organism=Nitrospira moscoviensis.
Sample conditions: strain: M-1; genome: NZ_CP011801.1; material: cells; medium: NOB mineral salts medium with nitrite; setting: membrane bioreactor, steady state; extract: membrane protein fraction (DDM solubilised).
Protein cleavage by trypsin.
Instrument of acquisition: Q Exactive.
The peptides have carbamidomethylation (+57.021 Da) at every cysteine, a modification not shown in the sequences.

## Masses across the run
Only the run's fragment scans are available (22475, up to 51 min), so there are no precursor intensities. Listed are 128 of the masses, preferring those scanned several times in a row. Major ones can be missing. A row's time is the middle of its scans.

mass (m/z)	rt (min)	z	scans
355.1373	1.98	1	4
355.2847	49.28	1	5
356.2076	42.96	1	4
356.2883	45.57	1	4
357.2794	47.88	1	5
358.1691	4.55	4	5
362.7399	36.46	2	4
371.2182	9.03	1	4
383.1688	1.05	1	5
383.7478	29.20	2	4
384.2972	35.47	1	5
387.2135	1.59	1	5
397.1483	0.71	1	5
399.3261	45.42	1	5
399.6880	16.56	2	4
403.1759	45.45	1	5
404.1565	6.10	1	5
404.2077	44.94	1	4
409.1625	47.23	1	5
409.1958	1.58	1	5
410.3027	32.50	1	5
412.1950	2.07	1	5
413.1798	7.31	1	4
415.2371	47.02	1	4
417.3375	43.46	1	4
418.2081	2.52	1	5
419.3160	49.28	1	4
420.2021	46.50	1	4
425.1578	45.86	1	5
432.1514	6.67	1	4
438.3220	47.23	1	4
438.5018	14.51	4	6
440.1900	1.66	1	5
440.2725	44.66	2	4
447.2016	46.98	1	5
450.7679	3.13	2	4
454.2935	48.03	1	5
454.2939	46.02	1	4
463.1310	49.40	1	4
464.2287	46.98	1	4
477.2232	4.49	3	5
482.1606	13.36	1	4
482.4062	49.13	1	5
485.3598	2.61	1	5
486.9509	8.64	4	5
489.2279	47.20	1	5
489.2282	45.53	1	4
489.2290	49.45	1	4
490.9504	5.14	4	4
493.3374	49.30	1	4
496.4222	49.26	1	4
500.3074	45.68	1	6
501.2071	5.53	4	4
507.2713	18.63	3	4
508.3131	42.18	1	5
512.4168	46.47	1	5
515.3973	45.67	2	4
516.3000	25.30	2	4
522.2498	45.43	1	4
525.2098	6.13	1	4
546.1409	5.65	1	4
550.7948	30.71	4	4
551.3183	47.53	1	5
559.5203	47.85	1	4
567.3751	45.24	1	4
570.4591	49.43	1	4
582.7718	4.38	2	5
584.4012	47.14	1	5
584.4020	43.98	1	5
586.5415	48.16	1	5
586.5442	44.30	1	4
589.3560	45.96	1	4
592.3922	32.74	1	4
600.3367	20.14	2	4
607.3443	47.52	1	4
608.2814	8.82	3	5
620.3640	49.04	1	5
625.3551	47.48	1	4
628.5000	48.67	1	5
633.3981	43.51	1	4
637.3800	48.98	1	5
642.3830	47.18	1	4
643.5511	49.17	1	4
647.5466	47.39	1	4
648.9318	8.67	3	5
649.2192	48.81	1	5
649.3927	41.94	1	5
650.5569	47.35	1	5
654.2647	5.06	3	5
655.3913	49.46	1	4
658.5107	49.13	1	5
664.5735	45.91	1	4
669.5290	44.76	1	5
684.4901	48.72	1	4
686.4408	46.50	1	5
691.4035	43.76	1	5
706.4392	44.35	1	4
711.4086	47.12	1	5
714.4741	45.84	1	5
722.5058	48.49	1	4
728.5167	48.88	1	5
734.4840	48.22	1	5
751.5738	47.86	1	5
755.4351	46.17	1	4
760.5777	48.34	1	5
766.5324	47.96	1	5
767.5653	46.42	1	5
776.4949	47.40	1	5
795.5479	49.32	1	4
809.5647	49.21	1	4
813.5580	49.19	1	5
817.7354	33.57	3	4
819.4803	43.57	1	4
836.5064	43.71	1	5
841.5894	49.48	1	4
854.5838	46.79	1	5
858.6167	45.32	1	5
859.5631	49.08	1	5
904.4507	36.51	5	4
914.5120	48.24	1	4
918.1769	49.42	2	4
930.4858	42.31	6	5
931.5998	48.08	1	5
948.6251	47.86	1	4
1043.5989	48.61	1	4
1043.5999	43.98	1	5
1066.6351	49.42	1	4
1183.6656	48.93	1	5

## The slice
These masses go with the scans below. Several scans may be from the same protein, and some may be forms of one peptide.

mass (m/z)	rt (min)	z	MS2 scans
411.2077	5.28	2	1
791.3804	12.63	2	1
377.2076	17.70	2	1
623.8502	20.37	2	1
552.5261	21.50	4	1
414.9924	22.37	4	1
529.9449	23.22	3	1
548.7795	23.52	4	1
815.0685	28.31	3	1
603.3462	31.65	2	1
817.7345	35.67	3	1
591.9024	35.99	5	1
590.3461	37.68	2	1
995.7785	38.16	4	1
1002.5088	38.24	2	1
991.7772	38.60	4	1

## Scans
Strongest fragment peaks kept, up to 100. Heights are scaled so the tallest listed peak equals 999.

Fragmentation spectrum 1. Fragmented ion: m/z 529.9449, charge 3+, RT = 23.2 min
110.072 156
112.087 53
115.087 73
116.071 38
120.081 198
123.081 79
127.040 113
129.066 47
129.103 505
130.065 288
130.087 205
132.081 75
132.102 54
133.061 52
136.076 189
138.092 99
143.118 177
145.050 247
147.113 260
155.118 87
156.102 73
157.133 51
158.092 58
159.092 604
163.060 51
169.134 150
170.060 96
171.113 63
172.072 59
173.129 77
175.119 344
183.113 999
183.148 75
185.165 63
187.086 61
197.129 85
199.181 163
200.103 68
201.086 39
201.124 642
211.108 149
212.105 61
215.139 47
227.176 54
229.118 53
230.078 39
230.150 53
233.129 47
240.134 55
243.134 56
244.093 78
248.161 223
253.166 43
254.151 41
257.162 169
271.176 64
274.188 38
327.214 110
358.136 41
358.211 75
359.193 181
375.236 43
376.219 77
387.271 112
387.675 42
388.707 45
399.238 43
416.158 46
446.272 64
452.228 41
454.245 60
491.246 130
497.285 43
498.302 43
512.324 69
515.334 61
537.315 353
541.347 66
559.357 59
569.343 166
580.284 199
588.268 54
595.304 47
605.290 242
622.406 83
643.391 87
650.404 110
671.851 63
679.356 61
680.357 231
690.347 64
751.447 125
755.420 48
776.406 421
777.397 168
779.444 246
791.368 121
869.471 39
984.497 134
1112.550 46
Likeliest peptide: EVGLRLEWNDQTK
Conf.: firm
Protein: Putative Nitrite oxidoreductase, membrane subunit (NITMOv2_3624, A0A0K2GGE5)
Ions assigned: 201.124 = a2 | 159.092 = imm. W | 129.103 = y1-H2O | 537.315 = b5-H2O | 147.113 = y1 | 779.444 = b7-H2O | 605.290 = y5 | 680.357 = y11++ | 248.161 = y2 | 130.087 = y1-NH3 | 359.193 = y3-NH3 | 211.108 = b2-H2O | 491.246 = y4 | 791.368 = y6 | 650.404 = b6-H2O | 327.214 = GLR internal | 376.219 = y3 | 358.211 = y3-H2O | 512.324 = LRLE internal | 588.268 = y5-NH3 | 230.150 = y2-H2O | 229.118 = b2 | 112.087 = imm. R-NH3 | 595.304 = y9++ | 416.158 = WND internal | 399.238 = RLE internal | 387.675 = y6-NH3++ | 358.136 = NDQ internal | 116.071 = y2-NH3++
Probably co-isolated: REPAPPKEPGDM[Oxidation]IKPPDNVLASLR (5+), giving 175.119 = y1 | 375.236 = y3 | 446.272 = y4 | 454.245 = b4 | 559.357 = y5

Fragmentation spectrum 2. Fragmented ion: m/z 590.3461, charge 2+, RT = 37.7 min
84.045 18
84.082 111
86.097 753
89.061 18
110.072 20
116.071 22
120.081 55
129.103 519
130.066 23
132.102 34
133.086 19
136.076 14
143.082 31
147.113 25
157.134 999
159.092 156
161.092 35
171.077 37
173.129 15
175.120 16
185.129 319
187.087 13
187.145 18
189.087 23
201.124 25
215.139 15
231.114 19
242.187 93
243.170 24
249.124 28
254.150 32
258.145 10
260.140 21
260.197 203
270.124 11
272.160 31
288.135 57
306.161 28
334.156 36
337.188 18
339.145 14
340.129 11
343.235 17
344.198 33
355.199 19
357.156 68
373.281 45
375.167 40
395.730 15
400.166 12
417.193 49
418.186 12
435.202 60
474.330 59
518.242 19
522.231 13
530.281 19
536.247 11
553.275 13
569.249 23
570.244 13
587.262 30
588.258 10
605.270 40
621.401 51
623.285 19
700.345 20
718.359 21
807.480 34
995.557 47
Likeliest peptide: ALSTWFTLKL
Conf.: firm
Protein: Putative Nitrite oxidoreductase, membrane subunit (NITMOv2_3624, A0A0K2GGE5)
Ions assigned: 157.134 = a2 | 86.097 = imm. L/I | 185.129 = b2 | 260.197 = y2 | 159.092 = imm. W | 84.082 = imm. K-NH3 | 242.187 = y2-H2O | 357.156 = STW-H2O internal | 435.202 = TWF internal | 474.330 = y4 | 288.135 = TW internal | 120.081 = imm. F | 621.401 = y5 | 417.193 = TWF-H2O internal | 995.557 = y8 | 373.281 = y3 | 375.167 = STW internal | 171.077 = ST-H2O internal | 334.156 = WF internal | 161.092 = ST-CO internal | 132.102 = y1 | 807.480 = y6 | 254.150 = b3-H2O | 272.160 = b3 | 306.161 = WF-CO internal | 249.124 = FT internal | 201.124 = LS internal | 243.170 = y2-NH3 | 189.087 = ST internal | 260.140 = TW-CO internal | 231.114 = FT-H2O internal | 355.199 = b4-H2O | 187.145 = TL-CO internal | 343.235 = TLK internal | 173.129 = LS-CO internal | 395.730 = y6-NH3++ | 215.139 = TL internal | 536.247 = TWFT internal | 270.124 = TW-H2O internal

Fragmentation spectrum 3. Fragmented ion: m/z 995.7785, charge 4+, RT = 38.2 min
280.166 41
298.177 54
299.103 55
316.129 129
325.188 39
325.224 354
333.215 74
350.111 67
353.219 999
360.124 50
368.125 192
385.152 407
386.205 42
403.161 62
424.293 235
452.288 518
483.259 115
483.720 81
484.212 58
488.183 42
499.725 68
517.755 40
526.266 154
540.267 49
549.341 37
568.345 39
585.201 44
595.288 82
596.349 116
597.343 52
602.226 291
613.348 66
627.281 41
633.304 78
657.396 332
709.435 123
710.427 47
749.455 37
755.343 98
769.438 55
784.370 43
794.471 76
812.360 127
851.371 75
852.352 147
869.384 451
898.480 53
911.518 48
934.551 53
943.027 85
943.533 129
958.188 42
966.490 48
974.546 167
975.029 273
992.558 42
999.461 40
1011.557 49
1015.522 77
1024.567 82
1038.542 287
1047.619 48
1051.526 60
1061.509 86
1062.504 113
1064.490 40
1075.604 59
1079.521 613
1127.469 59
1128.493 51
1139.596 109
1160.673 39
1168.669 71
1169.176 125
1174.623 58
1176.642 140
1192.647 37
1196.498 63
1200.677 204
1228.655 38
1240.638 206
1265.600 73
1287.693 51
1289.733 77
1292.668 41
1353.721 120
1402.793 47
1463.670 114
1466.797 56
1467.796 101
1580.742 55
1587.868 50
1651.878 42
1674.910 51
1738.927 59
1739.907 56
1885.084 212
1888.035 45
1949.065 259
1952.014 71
Likeliest peptide: GPIPM[Oxidation]DGANPIWESVPGVVVPLSGQLITTPM[Oxidation]HPNISVK
Conf.: good
Protein: Putative Nitrite oxidoreductase, membrane subunit (NITMOv2_3624, A0A0K2GGE5)
Ions assigned: 353.219 = VPGV internal | 1079.521 = b11 | 452.288 = PGVVV internal | 869.384 = b9 | 385.152 = WES-H2O internal | 657.396 = y6 | 602.226 = PM[Oxidation]DGAN internal | 1038.542 = y9 | 975.029 = y18++ | 1949.065 = y18 | 1240.638 = y11 | 1200.677 = y23++ | 974.546 = y9-CH4SO | 526.266 = PIWE internal | 852.352 = b9-NH3 | 1176.642 = y11-CH4SO | 943.533 = y18-CH4SO++ isotope | 1169.176 = y23-CH4SO++ isotope | 1353.721 = y12 | 483.259 = PLSGQ internal | 1463.670 = b14-H2O | 1062.504 = b11-NH3 | 1139.596 = y10 | 755.343 = b8 | 1061.509 = b11-H2O | 943.027 = y18-CH4SO++ | 1024.567 = y19++ | 1015.522 = b11-CH4SO | 851.371 = b9-H2O | 333.215 = y3 | 1265.600 = b12 | 1168.669 = y23-CH4SO++ | 403.161 = WES internal | 1051.526 = a11 | 1738.927 = y16 | 1466.797 = y13 | 1580.742 = b15 | 298.177 = PLS internal | 1674.910 = y16-CH4SO | 360.124 = PM[Oxidation]D internal | 488.183 = PM[Oxidation]DGA internal | 1651.878 = y15 | 386.205 = LSGQ internal | 280.166 = PLS-H2O internal | 627.281 = b6 | 325.188 = NPI internal | 549.341 = PGVVVP internal

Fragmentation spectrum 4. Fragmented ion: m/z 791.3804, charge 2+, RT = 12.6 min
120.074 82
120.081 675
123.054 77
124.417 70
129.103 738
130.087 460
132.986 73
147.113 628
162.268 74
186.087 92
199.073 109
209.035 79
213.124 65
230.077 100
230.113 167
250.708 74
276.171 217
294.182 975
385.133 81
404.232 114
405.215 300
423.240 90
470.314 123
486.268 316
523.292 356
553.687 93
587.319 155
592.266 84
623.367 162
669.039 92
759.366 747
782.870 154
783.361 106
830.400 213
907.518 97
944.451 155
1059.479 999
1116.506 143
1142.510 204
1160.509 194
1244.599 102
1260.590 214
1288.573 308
Likeliest peptide: RSLETGDANDTQFK
Conf.: firm
Protein: Putative Nitrite oxidoreductase, membrane subunit (NITMOv2_3624, A0A0K2GGE5)
Ions assigned: 1059.479 = b10 | 294.182 = y2 | 759.366 = b7 | 129.103 = y1-H2O | 120.081 = imm. F | 147.113 = y1 | 130.087 = y1-NH3 | 523.292 = y4 | 486.268 = b4 | 1288.573 = b12 | 405.215 = y3-NH3 | 276.171 = y2-H2O | 1260.590 = a12 | 830.400 = b8 | 1142.510 = b11-H2O | 1160.509 = b11 | 230.113 = TQ internal | 587.319 = b5 | 944.451 = b9 | 782.870 = parent-NH3++ | 404.232 = y3-H2O | 230.077 = ND internal | 186.087 = AN internal

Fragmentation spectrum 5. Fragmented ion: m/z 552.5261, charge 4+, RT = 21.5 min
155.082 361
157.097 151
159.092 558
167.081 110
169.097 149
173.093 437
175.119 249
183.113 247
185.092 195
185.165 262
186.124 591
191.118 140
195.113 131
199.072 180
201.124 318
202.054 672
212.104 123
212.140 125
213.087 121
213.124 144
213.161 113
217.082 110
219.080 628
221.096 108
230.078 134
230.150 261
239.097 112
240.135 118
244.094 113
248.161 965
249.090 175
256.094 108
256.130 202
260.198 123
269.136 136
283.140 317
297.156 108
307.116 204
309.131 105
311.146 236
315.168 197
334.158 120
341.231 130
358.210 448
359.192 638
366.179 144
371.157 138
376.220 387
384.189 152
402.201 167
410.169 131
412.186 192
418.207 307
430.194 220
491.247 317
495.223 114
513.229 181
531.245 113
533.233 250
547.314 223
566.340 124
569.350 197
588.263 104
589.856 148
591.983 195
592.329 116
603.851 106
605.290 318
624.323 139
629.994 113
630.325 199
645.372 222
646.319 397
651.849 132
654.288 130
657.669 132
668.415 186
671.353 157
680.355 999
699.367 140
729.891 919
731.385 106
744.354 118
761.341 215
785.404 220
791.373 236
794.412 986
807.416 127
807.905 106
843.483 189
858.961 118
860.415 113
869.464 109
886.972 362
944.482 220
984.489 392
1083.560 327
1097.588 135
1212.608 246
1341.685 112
Against scan 1, this peptide measures about 619.26 Da heavier. The peaks in common include scan 1's y2, y3, y4, y5, y6 and y11++.
Likeliest peptide: AM[Oxidation]TN[Deamidated]GKEVGLRLEWNDQTK
Conf.: good
Protein: Putative Nitrite oxidoreductase, membrane subunit (NITMOv2_3624, A0A0K2GGE5)
Ions assigned: 680.355 = y11++ | 794.412 = y13++ | 248.161 = y2 | 729.891 = y12++ | 359.192 = y3-NH3 | 219.080 = b2 | 159.092 = imm. W | 358.210 = y3-H2O | 376.220 = y3 | 886.972 = y15++ | 155.082 = b2-CH4SO | 605.290 = y5 | 491.247 = y4 | 230.150 = y2-H2O | 791.373 = y6 | 785.404 = y13-H2O++ | 944.482 = y16++ | 430.194 = N[Deamidated]GKE internal | 256.130 = b3-CH4SO | 630.325 = y16+++ isotope | 315.168 = GKE internal | 402.201 = TN[Deamidated]GK internal | 671.353 = y11-H2O++ | 371.157 = b4-CH4SO | 651.849 = y10++ | 629.994 = y16+++ | 1341.685 = y11-H2O | 297.156 = GKE-H2O internal | 588.263 = y5-NH3

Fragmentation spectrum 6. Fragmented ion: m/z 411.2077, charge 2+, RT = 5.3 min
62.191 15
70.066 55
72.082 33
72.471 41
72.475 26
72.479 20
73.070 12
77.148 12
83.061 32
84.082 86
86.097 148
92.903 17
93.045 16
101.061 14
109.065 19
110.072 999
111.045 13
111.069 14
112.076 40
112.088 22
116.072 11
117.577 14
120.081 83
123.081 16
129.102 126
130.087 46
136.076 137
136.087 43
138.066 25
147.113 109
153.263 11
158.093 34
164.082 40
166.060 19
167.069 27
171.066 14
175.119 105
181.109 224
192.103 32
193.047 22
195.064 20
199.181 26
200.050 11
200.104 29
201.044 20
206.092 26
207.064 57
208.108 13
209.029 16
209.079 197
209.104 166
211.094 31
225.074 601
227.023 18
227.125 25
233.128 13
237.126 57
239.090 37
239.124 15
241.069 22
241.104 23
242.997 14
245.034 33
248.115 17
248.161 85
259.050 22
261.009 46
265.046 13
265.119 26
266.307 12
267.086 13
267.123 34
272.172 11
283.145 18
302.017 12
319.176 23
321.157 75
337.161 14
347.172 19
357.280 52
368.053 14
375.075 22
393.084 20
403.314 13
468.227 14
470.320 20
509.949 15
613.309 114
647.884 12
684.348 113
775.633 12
Likeliest peptide: HAGAFYR
Conf.: good
Protein: Beta-lactamase (NITMOv2_1479, A0A0K2GAC8)
Ions assigned: 110.072 = imm. H | 181.109 = a2 | 209.104 = b2 | 136.076 = imm. Y | 613.309 = y5 | 684.348 = y6 | 175.119 = y1 | 120.081 = imm. F | 321.157 = y2-NH3 | 158.093 = y1-NH3 | 200.104 = AGA internal | 112.088 = imm. R-NH3 | 347.172 = AGAF internal | 248.115 = b3-H2O | 468.227 = y3-NH3 | 337.161 = b4

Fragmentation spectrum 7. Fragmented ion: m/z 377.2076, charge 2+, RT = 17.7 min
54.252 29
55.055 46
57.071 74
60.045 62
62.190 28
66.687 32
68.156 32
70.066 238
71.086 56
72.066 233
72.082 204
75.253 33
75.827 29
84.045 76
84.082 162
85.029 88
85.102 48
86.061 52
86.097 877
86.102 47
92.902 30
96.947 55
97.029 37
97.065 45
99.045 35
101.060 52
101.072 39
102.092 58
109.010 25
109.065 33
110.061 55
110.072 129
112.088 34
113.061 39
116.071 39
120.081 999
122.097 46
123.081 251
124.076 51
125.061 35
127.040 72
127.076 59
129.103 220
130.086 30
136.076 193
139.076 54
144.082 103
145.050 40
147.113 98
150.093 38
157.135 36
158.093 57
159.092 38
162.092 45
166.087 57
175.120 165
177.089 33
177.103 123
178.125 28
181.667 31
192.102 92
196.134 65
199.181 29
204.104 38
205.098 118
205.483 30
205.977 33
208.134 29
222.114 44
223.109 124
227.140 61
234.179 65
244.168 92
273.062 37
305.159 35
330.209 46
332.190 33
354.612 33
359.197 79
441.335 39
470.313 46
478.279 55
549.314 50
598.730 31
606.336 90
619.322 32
Likeliest peptide: FGAGVFR
Conf.: good
Protein: NADH-quinone oxidoreductase subunit B (nuoB, A0A0K2G7Q1)
Ions assigned: 120.081 = imm. F | 72.082 = imm. V | 175.120 = y1 | 177.103 = a2 | 205.098 = b2 | 606.336 = y6 | 158.093 = y1-NH3 | 478.279 = y4 | 549.314 = y5 | 305.159 = y2-NH3 | 112.088 = imm. R-NH3

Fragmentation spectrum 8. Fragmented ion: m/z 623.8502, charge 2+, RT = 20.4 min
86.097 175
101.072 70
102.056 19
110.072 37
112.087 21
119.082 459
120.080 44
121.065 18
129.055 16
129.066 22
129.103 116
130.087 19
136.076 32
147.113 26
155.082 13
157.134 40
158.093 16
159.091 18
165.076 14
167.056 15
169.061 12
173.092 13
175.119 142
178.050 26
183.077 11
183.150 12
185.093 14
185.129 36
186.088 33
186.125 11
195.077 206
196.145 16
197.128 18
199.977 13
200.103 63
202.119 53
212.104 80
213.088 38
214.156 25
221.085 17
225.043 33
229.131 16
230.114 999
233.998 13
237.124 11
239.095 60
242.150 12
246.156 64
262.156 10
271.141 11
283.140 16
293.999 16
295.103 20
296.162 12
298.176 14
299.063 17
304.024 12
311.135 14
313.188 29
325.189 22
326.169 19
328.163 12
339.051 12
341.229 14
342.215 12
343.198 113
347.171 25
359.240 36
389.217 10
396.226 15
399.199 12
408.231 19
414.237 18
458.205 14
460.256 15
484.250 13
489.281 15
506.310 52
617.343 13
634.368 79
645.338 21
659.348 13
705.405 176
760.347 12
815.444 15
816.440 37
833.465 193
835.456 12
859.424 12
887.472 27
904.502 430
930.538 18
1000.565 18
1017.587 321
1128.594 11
Likeliest peptide: TQIAQAQFLAR
Conf.: firm
Protein: Beta-lactamase (NITMOv2_1479, A0A0K2GAC8)
Ions assigned: 230.114 = b2 | 904.502 = y8 | 1017.587 = y9 | 833.465 = y7 | 705.405 = y6 | 86.097 = imm. L/I | 175.119 = y1 | 343.198 = b3 | 212.104 = b2-H2O | 634.368 = y5 | 101.072 = imm. Q | 246.156 = y2 | 200.103 = AQ internal | 202.119 = a2 | 506.310 = y4 | 120.080 = imm. F | 157.134 = IA-CO internal | 213.088 = b2-NH3 | 816.440 = y7-NH3 | 359.240 = y3 | 185.129 = IA internal | 313.188 = QIA internal | 887.472 = y8-NH3 | 347.171 = AQF internal | 214.156 = QI-CO internal | 325.189 = b3-H2O | 112.087 = imm. R-NH3 | 326.169 = b3-NH3 | 414.237 = b4 | 1000.565 = y9-NH3 | 229.131 = y2-NH3 | 158.093 = y1-NH3 | 489.281 = y4-NH3 | 396.226 = b4-H2O | 460.256 = AQFL internal | 341.229 = y3-H2O | 617.343 = y5-NH3 | 399.199 = AQAQ internal | 242.150 = QI internal | 328.163 = QAQ internal | 342.215 = y3-NH3 | 271.141 = AQA internal | 389.217 = QFL internal

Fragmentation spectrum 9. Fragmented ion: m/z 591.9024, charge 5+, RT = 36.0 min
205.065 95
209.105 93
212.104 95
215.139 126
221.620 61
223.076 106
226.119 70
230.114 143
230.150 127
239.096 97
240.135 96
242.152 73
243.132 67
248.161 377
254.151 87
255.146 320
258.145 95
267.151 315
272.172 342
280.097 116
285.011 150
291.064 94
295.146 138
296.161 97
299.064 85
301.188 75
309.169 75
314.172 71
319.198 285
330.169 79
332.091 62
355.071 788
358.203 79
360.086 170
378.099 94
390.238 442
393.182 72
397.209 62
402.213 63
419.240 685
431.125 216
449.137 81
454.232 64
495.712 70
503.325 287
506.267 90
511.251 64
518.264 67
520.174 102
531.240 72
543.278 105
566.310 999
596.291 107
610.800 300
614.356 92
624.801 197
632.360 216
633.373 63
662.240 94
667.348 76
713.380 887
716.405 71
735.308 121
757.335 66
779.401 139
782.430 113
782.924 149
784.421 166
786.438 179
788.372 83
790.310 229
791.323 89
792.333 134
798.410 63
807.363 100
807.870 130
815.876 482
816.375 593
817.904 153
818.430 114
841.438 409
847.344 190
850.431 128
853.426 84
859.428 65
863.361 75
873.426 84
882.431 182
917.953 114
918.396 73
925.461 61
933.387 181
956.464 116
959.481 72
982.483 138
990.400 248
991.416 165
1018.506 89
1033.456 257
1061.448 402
Likeliest peptide: no peptide assigned

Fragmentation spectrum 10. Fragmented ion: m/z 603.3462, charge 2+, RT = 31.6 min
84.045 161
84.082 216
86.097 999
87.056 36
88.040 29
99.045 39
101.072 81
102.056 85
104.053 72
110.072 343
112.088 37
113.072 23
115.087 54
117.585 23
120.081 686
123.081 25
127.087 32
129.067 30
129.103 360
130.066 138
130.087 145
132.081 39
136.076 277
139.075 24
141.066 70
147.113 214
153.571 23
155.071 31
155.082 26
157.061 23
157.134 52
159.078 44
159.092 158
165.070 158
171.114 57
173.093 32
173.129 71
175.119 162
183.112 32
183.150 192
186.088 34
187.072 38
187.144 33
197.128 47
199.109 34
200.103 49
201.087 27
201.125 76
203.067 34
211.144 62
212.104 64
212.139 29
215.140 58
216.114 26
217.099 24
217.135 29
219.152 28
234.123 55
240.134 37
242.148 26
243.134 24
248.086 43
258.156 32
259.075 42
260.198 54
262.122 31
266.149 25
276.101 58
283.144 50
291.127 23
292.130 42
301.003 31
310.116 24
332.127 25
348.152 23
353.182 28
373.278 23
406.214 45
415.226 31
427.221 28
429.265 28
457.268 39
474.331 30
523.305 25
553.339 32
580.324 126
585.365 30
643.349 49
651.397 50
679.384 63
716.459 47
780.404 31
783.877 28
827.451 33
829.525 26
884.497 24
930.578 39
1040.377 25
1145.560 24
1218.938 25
Likeliest peptide: M[Oxidation]QTLIETLLK
Conf.: firm
Protein: NADH-quinone oxidoreductase, subunits C and D (nuoCD, A0A0K2G8R0)
Ions assigned: 86.097 = imm. L/I | 129.103 = y1-H2O | 84.082 = imm. K-NH3 | 147.113 = y1 | 84.045 = imm. E-H2O | 130.087 = y1-NH3 | 102.056 = imm. E | 101.072 = imm. Q | 104.053 = imm. M | 212.104 = b2-CH4SO | 276.101 = b2 | 260.198 = y2 | 716.459 = y6 | 259.075 = b2-NH3 | 930.578 = y8 | 457.268 = TLIE internal | 474.331 = y4 | 585.365 = y5-H2O | 829.525 = y7 | 373.278 = y3

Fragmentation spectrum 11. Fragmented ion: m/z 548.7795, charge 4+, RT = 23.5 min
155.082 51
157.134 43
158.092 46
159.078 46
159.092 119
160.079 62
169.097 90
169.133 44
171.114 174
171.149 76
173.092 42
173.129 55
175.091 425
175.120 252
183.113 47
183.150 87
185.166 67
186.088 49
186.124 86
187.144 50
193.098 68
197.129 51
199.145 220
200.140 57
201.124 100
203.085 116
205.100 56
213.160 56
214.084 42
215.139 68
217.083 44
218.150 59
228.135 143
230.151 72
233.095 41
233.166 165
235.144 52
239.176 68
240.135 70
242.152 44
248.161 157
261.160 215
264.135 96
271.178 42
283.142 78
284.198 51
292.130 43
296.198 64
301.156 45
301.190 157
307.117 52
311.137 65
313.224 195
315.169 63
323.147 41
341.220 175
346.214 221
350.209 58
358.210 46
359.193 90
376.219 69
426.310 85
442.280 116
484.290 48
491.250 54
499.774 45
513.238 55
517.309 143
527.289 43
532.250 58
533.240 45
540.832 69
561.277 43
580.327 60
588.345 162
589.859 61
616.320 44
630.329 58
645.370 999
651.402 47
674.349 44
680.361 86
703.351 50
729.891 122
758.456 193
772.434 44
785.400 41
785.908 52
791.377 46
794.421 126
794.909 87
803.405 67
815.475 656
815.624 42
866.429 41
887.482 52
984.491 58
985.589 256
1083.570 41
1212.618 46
Likeliest peptide: AMTN[Deamidated]GKEVGLRLEWNDQTK as its M+1 isotope
Conf.: good
Protein: Putative Nitrite oxidoreductase, membrane subunit (NITMOv2_3624, A0A0K2GGE5)
Ions assigned: 175.091 = a2 | 248.161 = y2 | 794.421 = y13++ | 729.891 = y12++ | 159.092 = imm. W | 203.085 = b2 | 359.193 = y3-NH3 | 680.361 = y11++ | 230.151 = y2-H2O | 376.219 = y3 | 984.491 = b10-H2O | 491.250 = y4 | 785.908 = y13-NH3++ | 358.210 = y3-H2O | 791.377 = y6 | 785.400 = b14-NH3++

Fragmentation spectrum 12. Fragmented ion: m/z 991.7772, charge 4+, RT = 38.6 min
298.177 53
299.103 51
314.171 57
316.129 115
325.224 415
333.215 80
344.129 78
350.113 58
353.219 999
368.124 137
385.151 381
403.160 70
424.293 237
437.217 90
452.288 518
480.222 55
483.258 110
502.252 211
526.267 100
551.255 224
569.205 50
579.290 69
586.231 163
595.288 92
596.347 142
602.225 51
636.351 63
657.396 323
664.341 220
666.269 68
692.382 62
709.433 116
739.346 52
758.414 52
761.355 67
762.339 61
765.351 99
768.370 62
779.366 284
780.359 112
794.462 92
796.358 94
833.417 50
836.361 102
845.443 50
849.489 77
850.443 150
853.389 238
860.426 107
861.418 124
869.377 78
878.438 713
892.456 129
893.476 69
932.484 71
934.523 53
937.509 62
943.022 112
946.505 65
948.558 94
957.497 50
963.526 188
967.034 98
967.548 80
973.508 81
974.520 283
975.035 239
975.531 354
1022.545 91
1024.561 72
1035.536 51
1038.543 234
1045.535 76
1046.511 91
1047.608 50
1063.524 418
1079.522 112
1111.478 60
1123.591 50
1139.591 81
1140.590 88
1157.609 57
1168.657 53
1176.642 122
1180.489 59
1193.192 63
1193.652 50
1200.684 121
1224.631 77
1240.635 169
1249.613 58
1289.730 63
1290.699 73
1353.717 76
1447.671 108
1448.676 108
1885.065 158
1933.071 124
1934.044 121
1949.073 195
Compared with scan 3, this peptide measures about 16.01 Da lighter. The peaks in common include scan 3's y9, y10, y11, y12, y18, y18++, y19++ and y23++. Moved by the same mass: that scan's b8 to 739.346, b9 to 853.389, b11 to 1063.524, b12 to 1249.613.
Likeliest peptide: GPIPMDGANPIWESVPGVVVPLSGQLITTPM[Oxidation]HPNISVK
Conf.: good
Protein: Putative Nitrite oxidoreductase, membrane subunit (NITMOv2_3624, A0A0K2GGE5)
Ions assigned: 353.219 = VPGV internal | 452.288 = PGVVV internal | 1063.524 = b11 | 385.151 = WES-H2O internal | 975.531 = y18++ isotope | 657.396 = y6 | 975.035 = y18++ | 853.389 = b9 | 1038.543 = y9 | 1949.073 = y18 | 1240.635 = y11 | 586.231 = PMDGAN internal | 1885.065 = y18-CH4SO | 1176.642 = y11-CH4SO | 1200.684 = y23++ | 483.258 = PLSGQ internal | 1448.676 = b14-NH3 | 1447.671 = b14-H2O | 836.361 = b9-NH3 | 526.267 = PIWE internal | 794.462 = y7 | 1046.511 = b11-NH3 | 1140.590 = y10 isotope | 1139.591 = y10 | 333.215 = y3 | 344.129 = PMD internal | 1353.717 = y12 | 1024.561 = y19++ | 403.160 = WES internal | 1289.730 = y12-CH4SO | 1249.613 = b12 | 298.177 = PLS internal | 739.346 = b8 | 1035.536 = a11

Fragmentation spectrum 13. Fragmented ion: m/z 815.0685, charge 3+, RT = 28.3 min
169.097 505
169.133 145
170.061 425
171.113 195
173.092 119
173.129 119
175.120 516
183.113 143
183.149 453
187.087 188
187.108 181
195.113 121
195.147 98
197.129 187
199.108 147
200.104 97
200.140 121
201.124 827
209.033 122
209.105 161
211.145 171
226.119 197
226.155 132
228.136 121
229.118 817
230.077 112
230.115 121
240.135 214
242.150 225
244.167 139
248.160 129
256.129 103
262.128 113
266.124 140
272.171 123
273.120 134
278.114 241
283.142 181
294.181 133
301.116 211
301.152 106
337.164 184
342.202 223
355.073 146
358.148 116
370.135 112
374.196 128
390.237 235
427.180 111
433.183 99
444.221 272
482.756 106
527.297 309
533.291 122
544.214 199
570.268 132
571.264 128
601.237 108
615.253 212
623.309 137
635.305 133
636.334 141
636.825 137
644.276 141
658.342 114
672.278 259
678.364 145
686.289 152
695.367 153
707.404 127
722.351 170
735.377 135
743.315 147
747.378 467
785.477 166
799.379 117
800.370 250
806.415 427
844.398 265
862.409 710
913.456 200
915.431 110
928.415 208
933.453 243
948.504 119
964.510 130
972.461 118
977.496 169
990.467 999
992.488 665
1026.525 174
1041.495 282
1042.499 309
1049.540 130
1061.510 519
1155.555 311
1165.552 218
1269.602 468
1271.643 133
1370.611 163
Likeliest peptide: DLIQAHQWYNLAGAN[Deamidated]GYHAATK
Conf.: firm
Protein: Beta-lactamase (NITMOv2_1479, A0A0K2GAC8)
Ions assigned: 990.467 = y10 | 201.124 = a2 | 229.118 = b2 | 862.409 = y8 | 992.488 = b8 | 1061.510 = y11 | 1269.602 = b10 | 747.378 = y7 | 806.415 = b7 | 1155.555 = b9 | 1042.499 = y19-H2O++ | 527.297 = y5 | 844.398 = y8-H2O | 933.453 = y9 | 278.114 = YN internal | 390.237 = y4 | 242.150 = IQ internal | 342.202 = b3 | 301.116 = GAN[Deamidated]G internal | 337.164 = y6-NH3++ | 187.108 = y4-NH3++ | 209.105 = AH internal | 678.364 = b6 | 266.124 = HQ internal | 635.305 = b10++ | 248.160 = y2 | 374.196 = y7++ | 200.140 = NL-CO internal | 228.136 = NL internal | 173.092 = AT internal | 972.461 = y10-H2O | 358.148 = GYH internal | 915.431 = y9-H2O | 200.104 = QA internal

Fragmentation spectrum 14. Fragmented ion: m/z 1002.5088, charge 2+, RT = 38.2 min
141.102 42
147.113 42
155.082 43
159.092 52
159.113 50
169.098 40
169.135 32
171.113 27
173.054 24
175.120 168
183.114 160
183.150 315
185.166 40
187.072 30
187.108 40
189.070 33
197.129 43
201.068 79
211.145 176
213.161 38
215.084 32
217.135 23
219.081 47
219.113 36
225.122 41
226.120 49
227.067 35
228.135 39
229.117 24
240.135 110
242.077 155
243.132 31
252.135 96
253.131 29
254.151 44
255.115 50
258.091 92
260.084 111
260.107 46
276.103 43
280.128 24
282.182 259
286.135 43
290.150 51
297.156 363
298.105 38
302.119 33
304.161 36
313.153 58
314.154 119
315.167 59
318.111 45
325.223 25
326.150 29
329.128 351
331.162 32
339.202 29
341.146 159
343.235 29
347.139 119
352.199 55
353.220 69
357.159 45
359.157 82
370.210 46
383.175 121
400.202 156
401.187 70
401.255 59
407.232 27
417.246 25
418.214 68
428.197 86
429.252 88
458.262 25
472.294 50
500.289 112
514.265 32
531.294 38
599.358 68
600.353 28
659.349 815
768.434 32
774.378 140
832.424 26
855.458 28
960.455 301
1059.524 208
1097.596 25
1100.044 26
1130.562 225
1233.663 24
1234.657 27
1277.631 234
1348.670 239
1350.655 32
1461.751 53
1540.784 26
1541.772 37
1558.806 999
Likeliest peptide: AGMSVPIAFAVWDGANIER
Conf.: firm
Protein: Putative Nitrite oxidoreductase, membrane subunit (NITMOv2_3624, A0A0K2GGE5)
Ions assigned: 1558.806 = y14 | 659.349 = y6 | 329.128 = b4-H2O | 183.150 = PI-CO internal | 960.455 = y8 | 282.182 = PIA internal | 1348.670 = y12 | 1277.631 = y11 | 1130.562 = y10 | 1059.524 = y9 | 211.145 = PI internal | 175.120 = y1 | 774.378 = y7 | 347.139 = b4 | 500.289 = PIAFA internal | 258.091 = GMS-H2O internal | 429.252 = PIAF internal | 428.197 = b5-H2O | 201.068 = MS-H2O internal | 599.358 = PIAFAV internal | 1461.751 = y13 | 159.092 = imm. W | 290.150 = AFA internal | 159.113 = SV-CO internal | 219.081 = MS internal | 260.107 = b3 | 276.103 = GMS internal | 197.129 = VP internal | 225.122 = IE-H2O internal | 187.108 = SV internal | 169.098 = SV-H2O internal | 228.135 = NI internal | 531.294 = y4 | 1541.772 = y14-NH3 | 219.113 = AF internal | 304.161 = y2 | 189.070 = GM internal | 169.135 = VP-CO internal | 514.265 = y4-NH3 | 243.132 = IE internal | 171.113 = AV internal | 1540.784 = y14-H2O | 417.246 = y3 | 173.054 = DG internal

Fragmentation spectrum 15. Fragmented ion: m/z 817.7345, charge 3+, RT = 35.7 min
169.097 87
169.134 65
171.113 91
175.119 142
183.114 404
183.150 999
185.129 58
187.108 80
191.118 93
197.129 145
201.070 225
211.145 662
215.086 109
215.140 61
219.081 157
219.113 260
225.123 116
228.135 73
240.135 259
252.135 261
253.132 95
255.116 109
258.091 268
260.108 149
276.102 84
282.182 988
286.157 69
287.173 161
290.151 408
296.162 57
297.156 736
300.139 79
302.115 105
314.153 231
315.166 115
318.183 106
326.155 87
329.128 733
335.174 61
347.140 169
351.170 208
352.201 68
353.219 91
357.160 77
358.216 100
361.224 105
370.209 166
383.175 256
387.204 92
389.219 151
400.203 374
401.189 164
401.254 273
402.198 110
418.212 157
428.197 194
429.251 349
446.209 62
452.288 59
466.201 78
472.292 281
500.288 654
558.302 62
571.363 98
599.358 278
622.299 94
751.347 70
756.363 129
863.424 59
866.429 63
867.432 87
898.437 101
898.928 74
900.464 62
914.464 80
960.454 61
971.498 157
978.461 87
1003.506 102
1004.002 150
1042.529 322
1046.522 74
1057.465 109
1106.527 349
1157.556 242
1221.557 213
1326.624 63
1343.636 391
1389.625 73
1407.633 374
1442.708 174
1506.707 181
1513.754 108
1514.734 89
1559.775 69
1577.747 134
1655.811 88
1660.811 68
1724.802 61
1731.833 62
Against scan 14, the neutral mass is about 447.18 Da heavier. Shared peaks include scan 14's b3 and b4. Moved by the same mass: scan 14's y1 to 622.299 (y5 here), y2 to 751.347 (y6 here), y4 to 978.461 (y8 here), y6 to 1106.527 (y10 here), y7 to 1221.557 (y11 here).
Likeliest peptide: AGMSVPIAFAVWDGANIERN[Deamidated]GM[Oxidation]K
Conf.: firm
Protein: Putative Nitrite oxidoreductase, membrane subunit (NITMOv2_3624, A0A0K2GGE5)
Ions assigned: 329.128 = b4-H2O | 1343.636 = y12-CH4SO | 1407.633 = y12 | 1106.527 = y10 | 1042.529 = y10-CH4SO | 1157.556 = y11-CH4SO | 1221.557 = y11 | 351.170 = y3 | 428.197 = b5-H2O | 1506.707 = y13 | 1442.708 = y13-CH4SO | 347.140 = b4 | 287.173 = y3-CH4SO | 418.212 = a5 | 971.498 = y18-CH4SO++ | 1004.002 = y18++ isotope | 260.108 = b3 | 1577.747 = y14 | 402.198 = y4-CH4SO | 1513.754 = y14-CH4SO | 1003.506 = y18++ | 898.437 = y16++ | 622.299 = y5 | 978.461 = y8 | 466.201 = y4 | 1389.625 = y12-H2O | 751.347 = y6 | 1660.811 = y15-CH4SO | 866.429 = y16-CH4SO++ | 446.209 = b5 | 558.302 = y5-CH4SO | 960.454 = y8-H2O | 1724.802 = y15

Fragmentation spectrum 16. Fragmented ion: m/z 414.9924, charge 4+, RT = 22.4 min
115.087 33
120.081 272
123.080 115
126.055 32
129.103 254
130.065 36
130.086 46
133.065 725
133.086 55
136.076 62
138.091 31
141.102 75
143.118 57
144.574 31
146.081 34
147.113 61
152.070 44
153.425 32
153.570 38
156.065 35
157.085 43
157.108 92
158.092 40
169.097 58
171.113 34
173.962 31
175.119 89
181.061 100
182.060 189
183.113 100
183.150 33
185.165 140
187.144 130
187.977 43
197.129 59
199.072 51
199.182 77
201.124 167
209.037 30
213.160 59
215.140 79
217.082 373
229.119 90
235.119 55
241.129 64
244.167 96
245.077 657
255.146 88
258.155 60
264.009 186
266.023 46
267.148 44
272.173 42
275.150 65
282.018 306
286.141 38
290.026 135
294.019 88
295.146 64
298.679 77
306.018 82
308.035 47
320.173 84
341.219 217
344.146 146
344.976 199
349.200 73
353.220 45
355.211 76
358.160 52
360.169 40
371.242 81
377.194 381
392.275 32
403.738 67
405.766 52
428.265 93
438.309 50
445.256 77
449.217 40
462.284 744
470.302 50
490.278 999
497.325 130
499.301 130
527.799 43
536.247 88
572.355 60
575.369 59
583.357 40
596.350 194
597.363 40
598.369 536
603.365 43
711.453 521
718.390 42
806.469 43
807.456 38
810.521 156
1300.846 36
Likeliest peptide: RYGLIDEVITRPPK
Conf.: firm
Protein: ATP-dependent Clp protease proteolytic subunit (clpP, A0A0K2G6Z7)
Ions assigned: 490.278 = b4 | 462.284 = a4 | 598.369 = y5 | 711.453 = y6 | 377.194 = b3 | 129.103 = y1-H2O | 341.219 = y3 | 810.521 = y7 | 344.146 = DEV internal | 497.325 = y4 | 244.167 = y2 | 320.173 = b2 | 371.242 = ITR internal | 355.211 = TRP internal | 349.200 = a3 | 136.076 = imm. Y | 147.113 = y1 | 575.369 = a5 | 358.160 = IDE internal | 405.766 = y7++ | 130.086 = y1-NH3 | 527.799 = y9++ | 603.365 = b5 | 718.390 = b6 | 360.169 = b3-NH3 | 171.113 = y3++

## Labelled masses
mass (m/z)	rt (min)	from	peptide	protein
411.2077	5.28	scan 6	HAGAFYR	Beta-lactamase (A0A0K2GAC8)
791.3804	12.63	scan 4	RSLETGDANDTQFK	Putative Nitrite oxidoreductase, membrane subunit (A0A0K2GGE5)
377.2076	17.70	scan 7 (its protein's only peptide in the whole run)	FGAGVFR	nuoB (rests on one peptide)
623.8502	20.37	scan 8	TQIAQAQFLAR	Beta-lactamase (A0A0K2GAC8)
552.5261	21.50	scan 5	AM[Oxidation]TN[Deamidated]GKEVGLRLEWNDQTK	Putative Nitrite oxidoreductase, membrane subunit (A0A0K2GGE5)
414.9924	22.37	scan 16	RYGLIDEVITRPPK	clpP
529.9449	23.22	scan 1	EVGLRLEWNDQTK	Putative Nitrite oxidoreductase, membrane subunit (A0A0K2GGE5)
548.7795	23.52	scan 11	AMTN[Deamidated]GKEVGLRLEWNDQTK as its M+1 isotope	Putative Nitrite oxidoreductase, membrane subunit (A0A0K2GGE5)
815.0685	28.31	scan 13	DLIQAHQWYNLAGAN[Deamidated]GYHAATK	Beta-lactamase (A0A0K2GAC8)
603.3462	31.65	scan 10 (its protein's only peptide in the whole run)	M[Oxidation]QTLIETLLK	nuoCD (rests on one peptide)
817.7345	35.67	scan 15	AGMSVPIAFAVWDGANIERN[Deamidated]GM[Oxidation]K	Putative Nitrite oxidoreductase, membrane subunit (A0A0K2GGE5)
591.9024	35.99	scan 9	unassigned	-
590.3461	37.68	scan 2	ALSTWFTLKL	Putative Nitrite oxidoreductase, membrane subunit (A0A0K2GGE5)
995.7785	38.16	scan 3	GPIPM[Oxidation]DGANPIWESVPGVVVPLSGQLITTPM[Oxidation]HPNISVK	Putative Nitrite oxidoreductase, membrane subunit (A0A0K2GGE5)
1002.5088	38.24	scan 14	AGMSVPIAFAVWDGANIER	Putative Nitrite oxidoreductase, membrane subunit (A0A0K2GGE5)
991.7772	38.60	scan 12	GPIPMDGANPIWESVPGVVVPLSGQLITTPM[Oxidation]HPNISVK	Putative Nitrite oxidoreductase, membrane subunit (A0A0K2GGE5)

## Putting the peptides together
- Scans 1, 2, 3, 4, 5, 11, 12, 14 and 15: 7 peptides of Putative Nitrite oxidoreductase, membrane subunit (NITMOv2_3624, A0A0K2GGE5). These scans cover residues 48-85, 91-109 and 270-316 of its 316 residues.
- Scans 6, 8 and 13: 3 peptides of Beta-lactamase (NITMOv2_1479, A0A0K2GAC8). These scans cover residues 83-89, 139-160 and 172-182 of its 196 residues.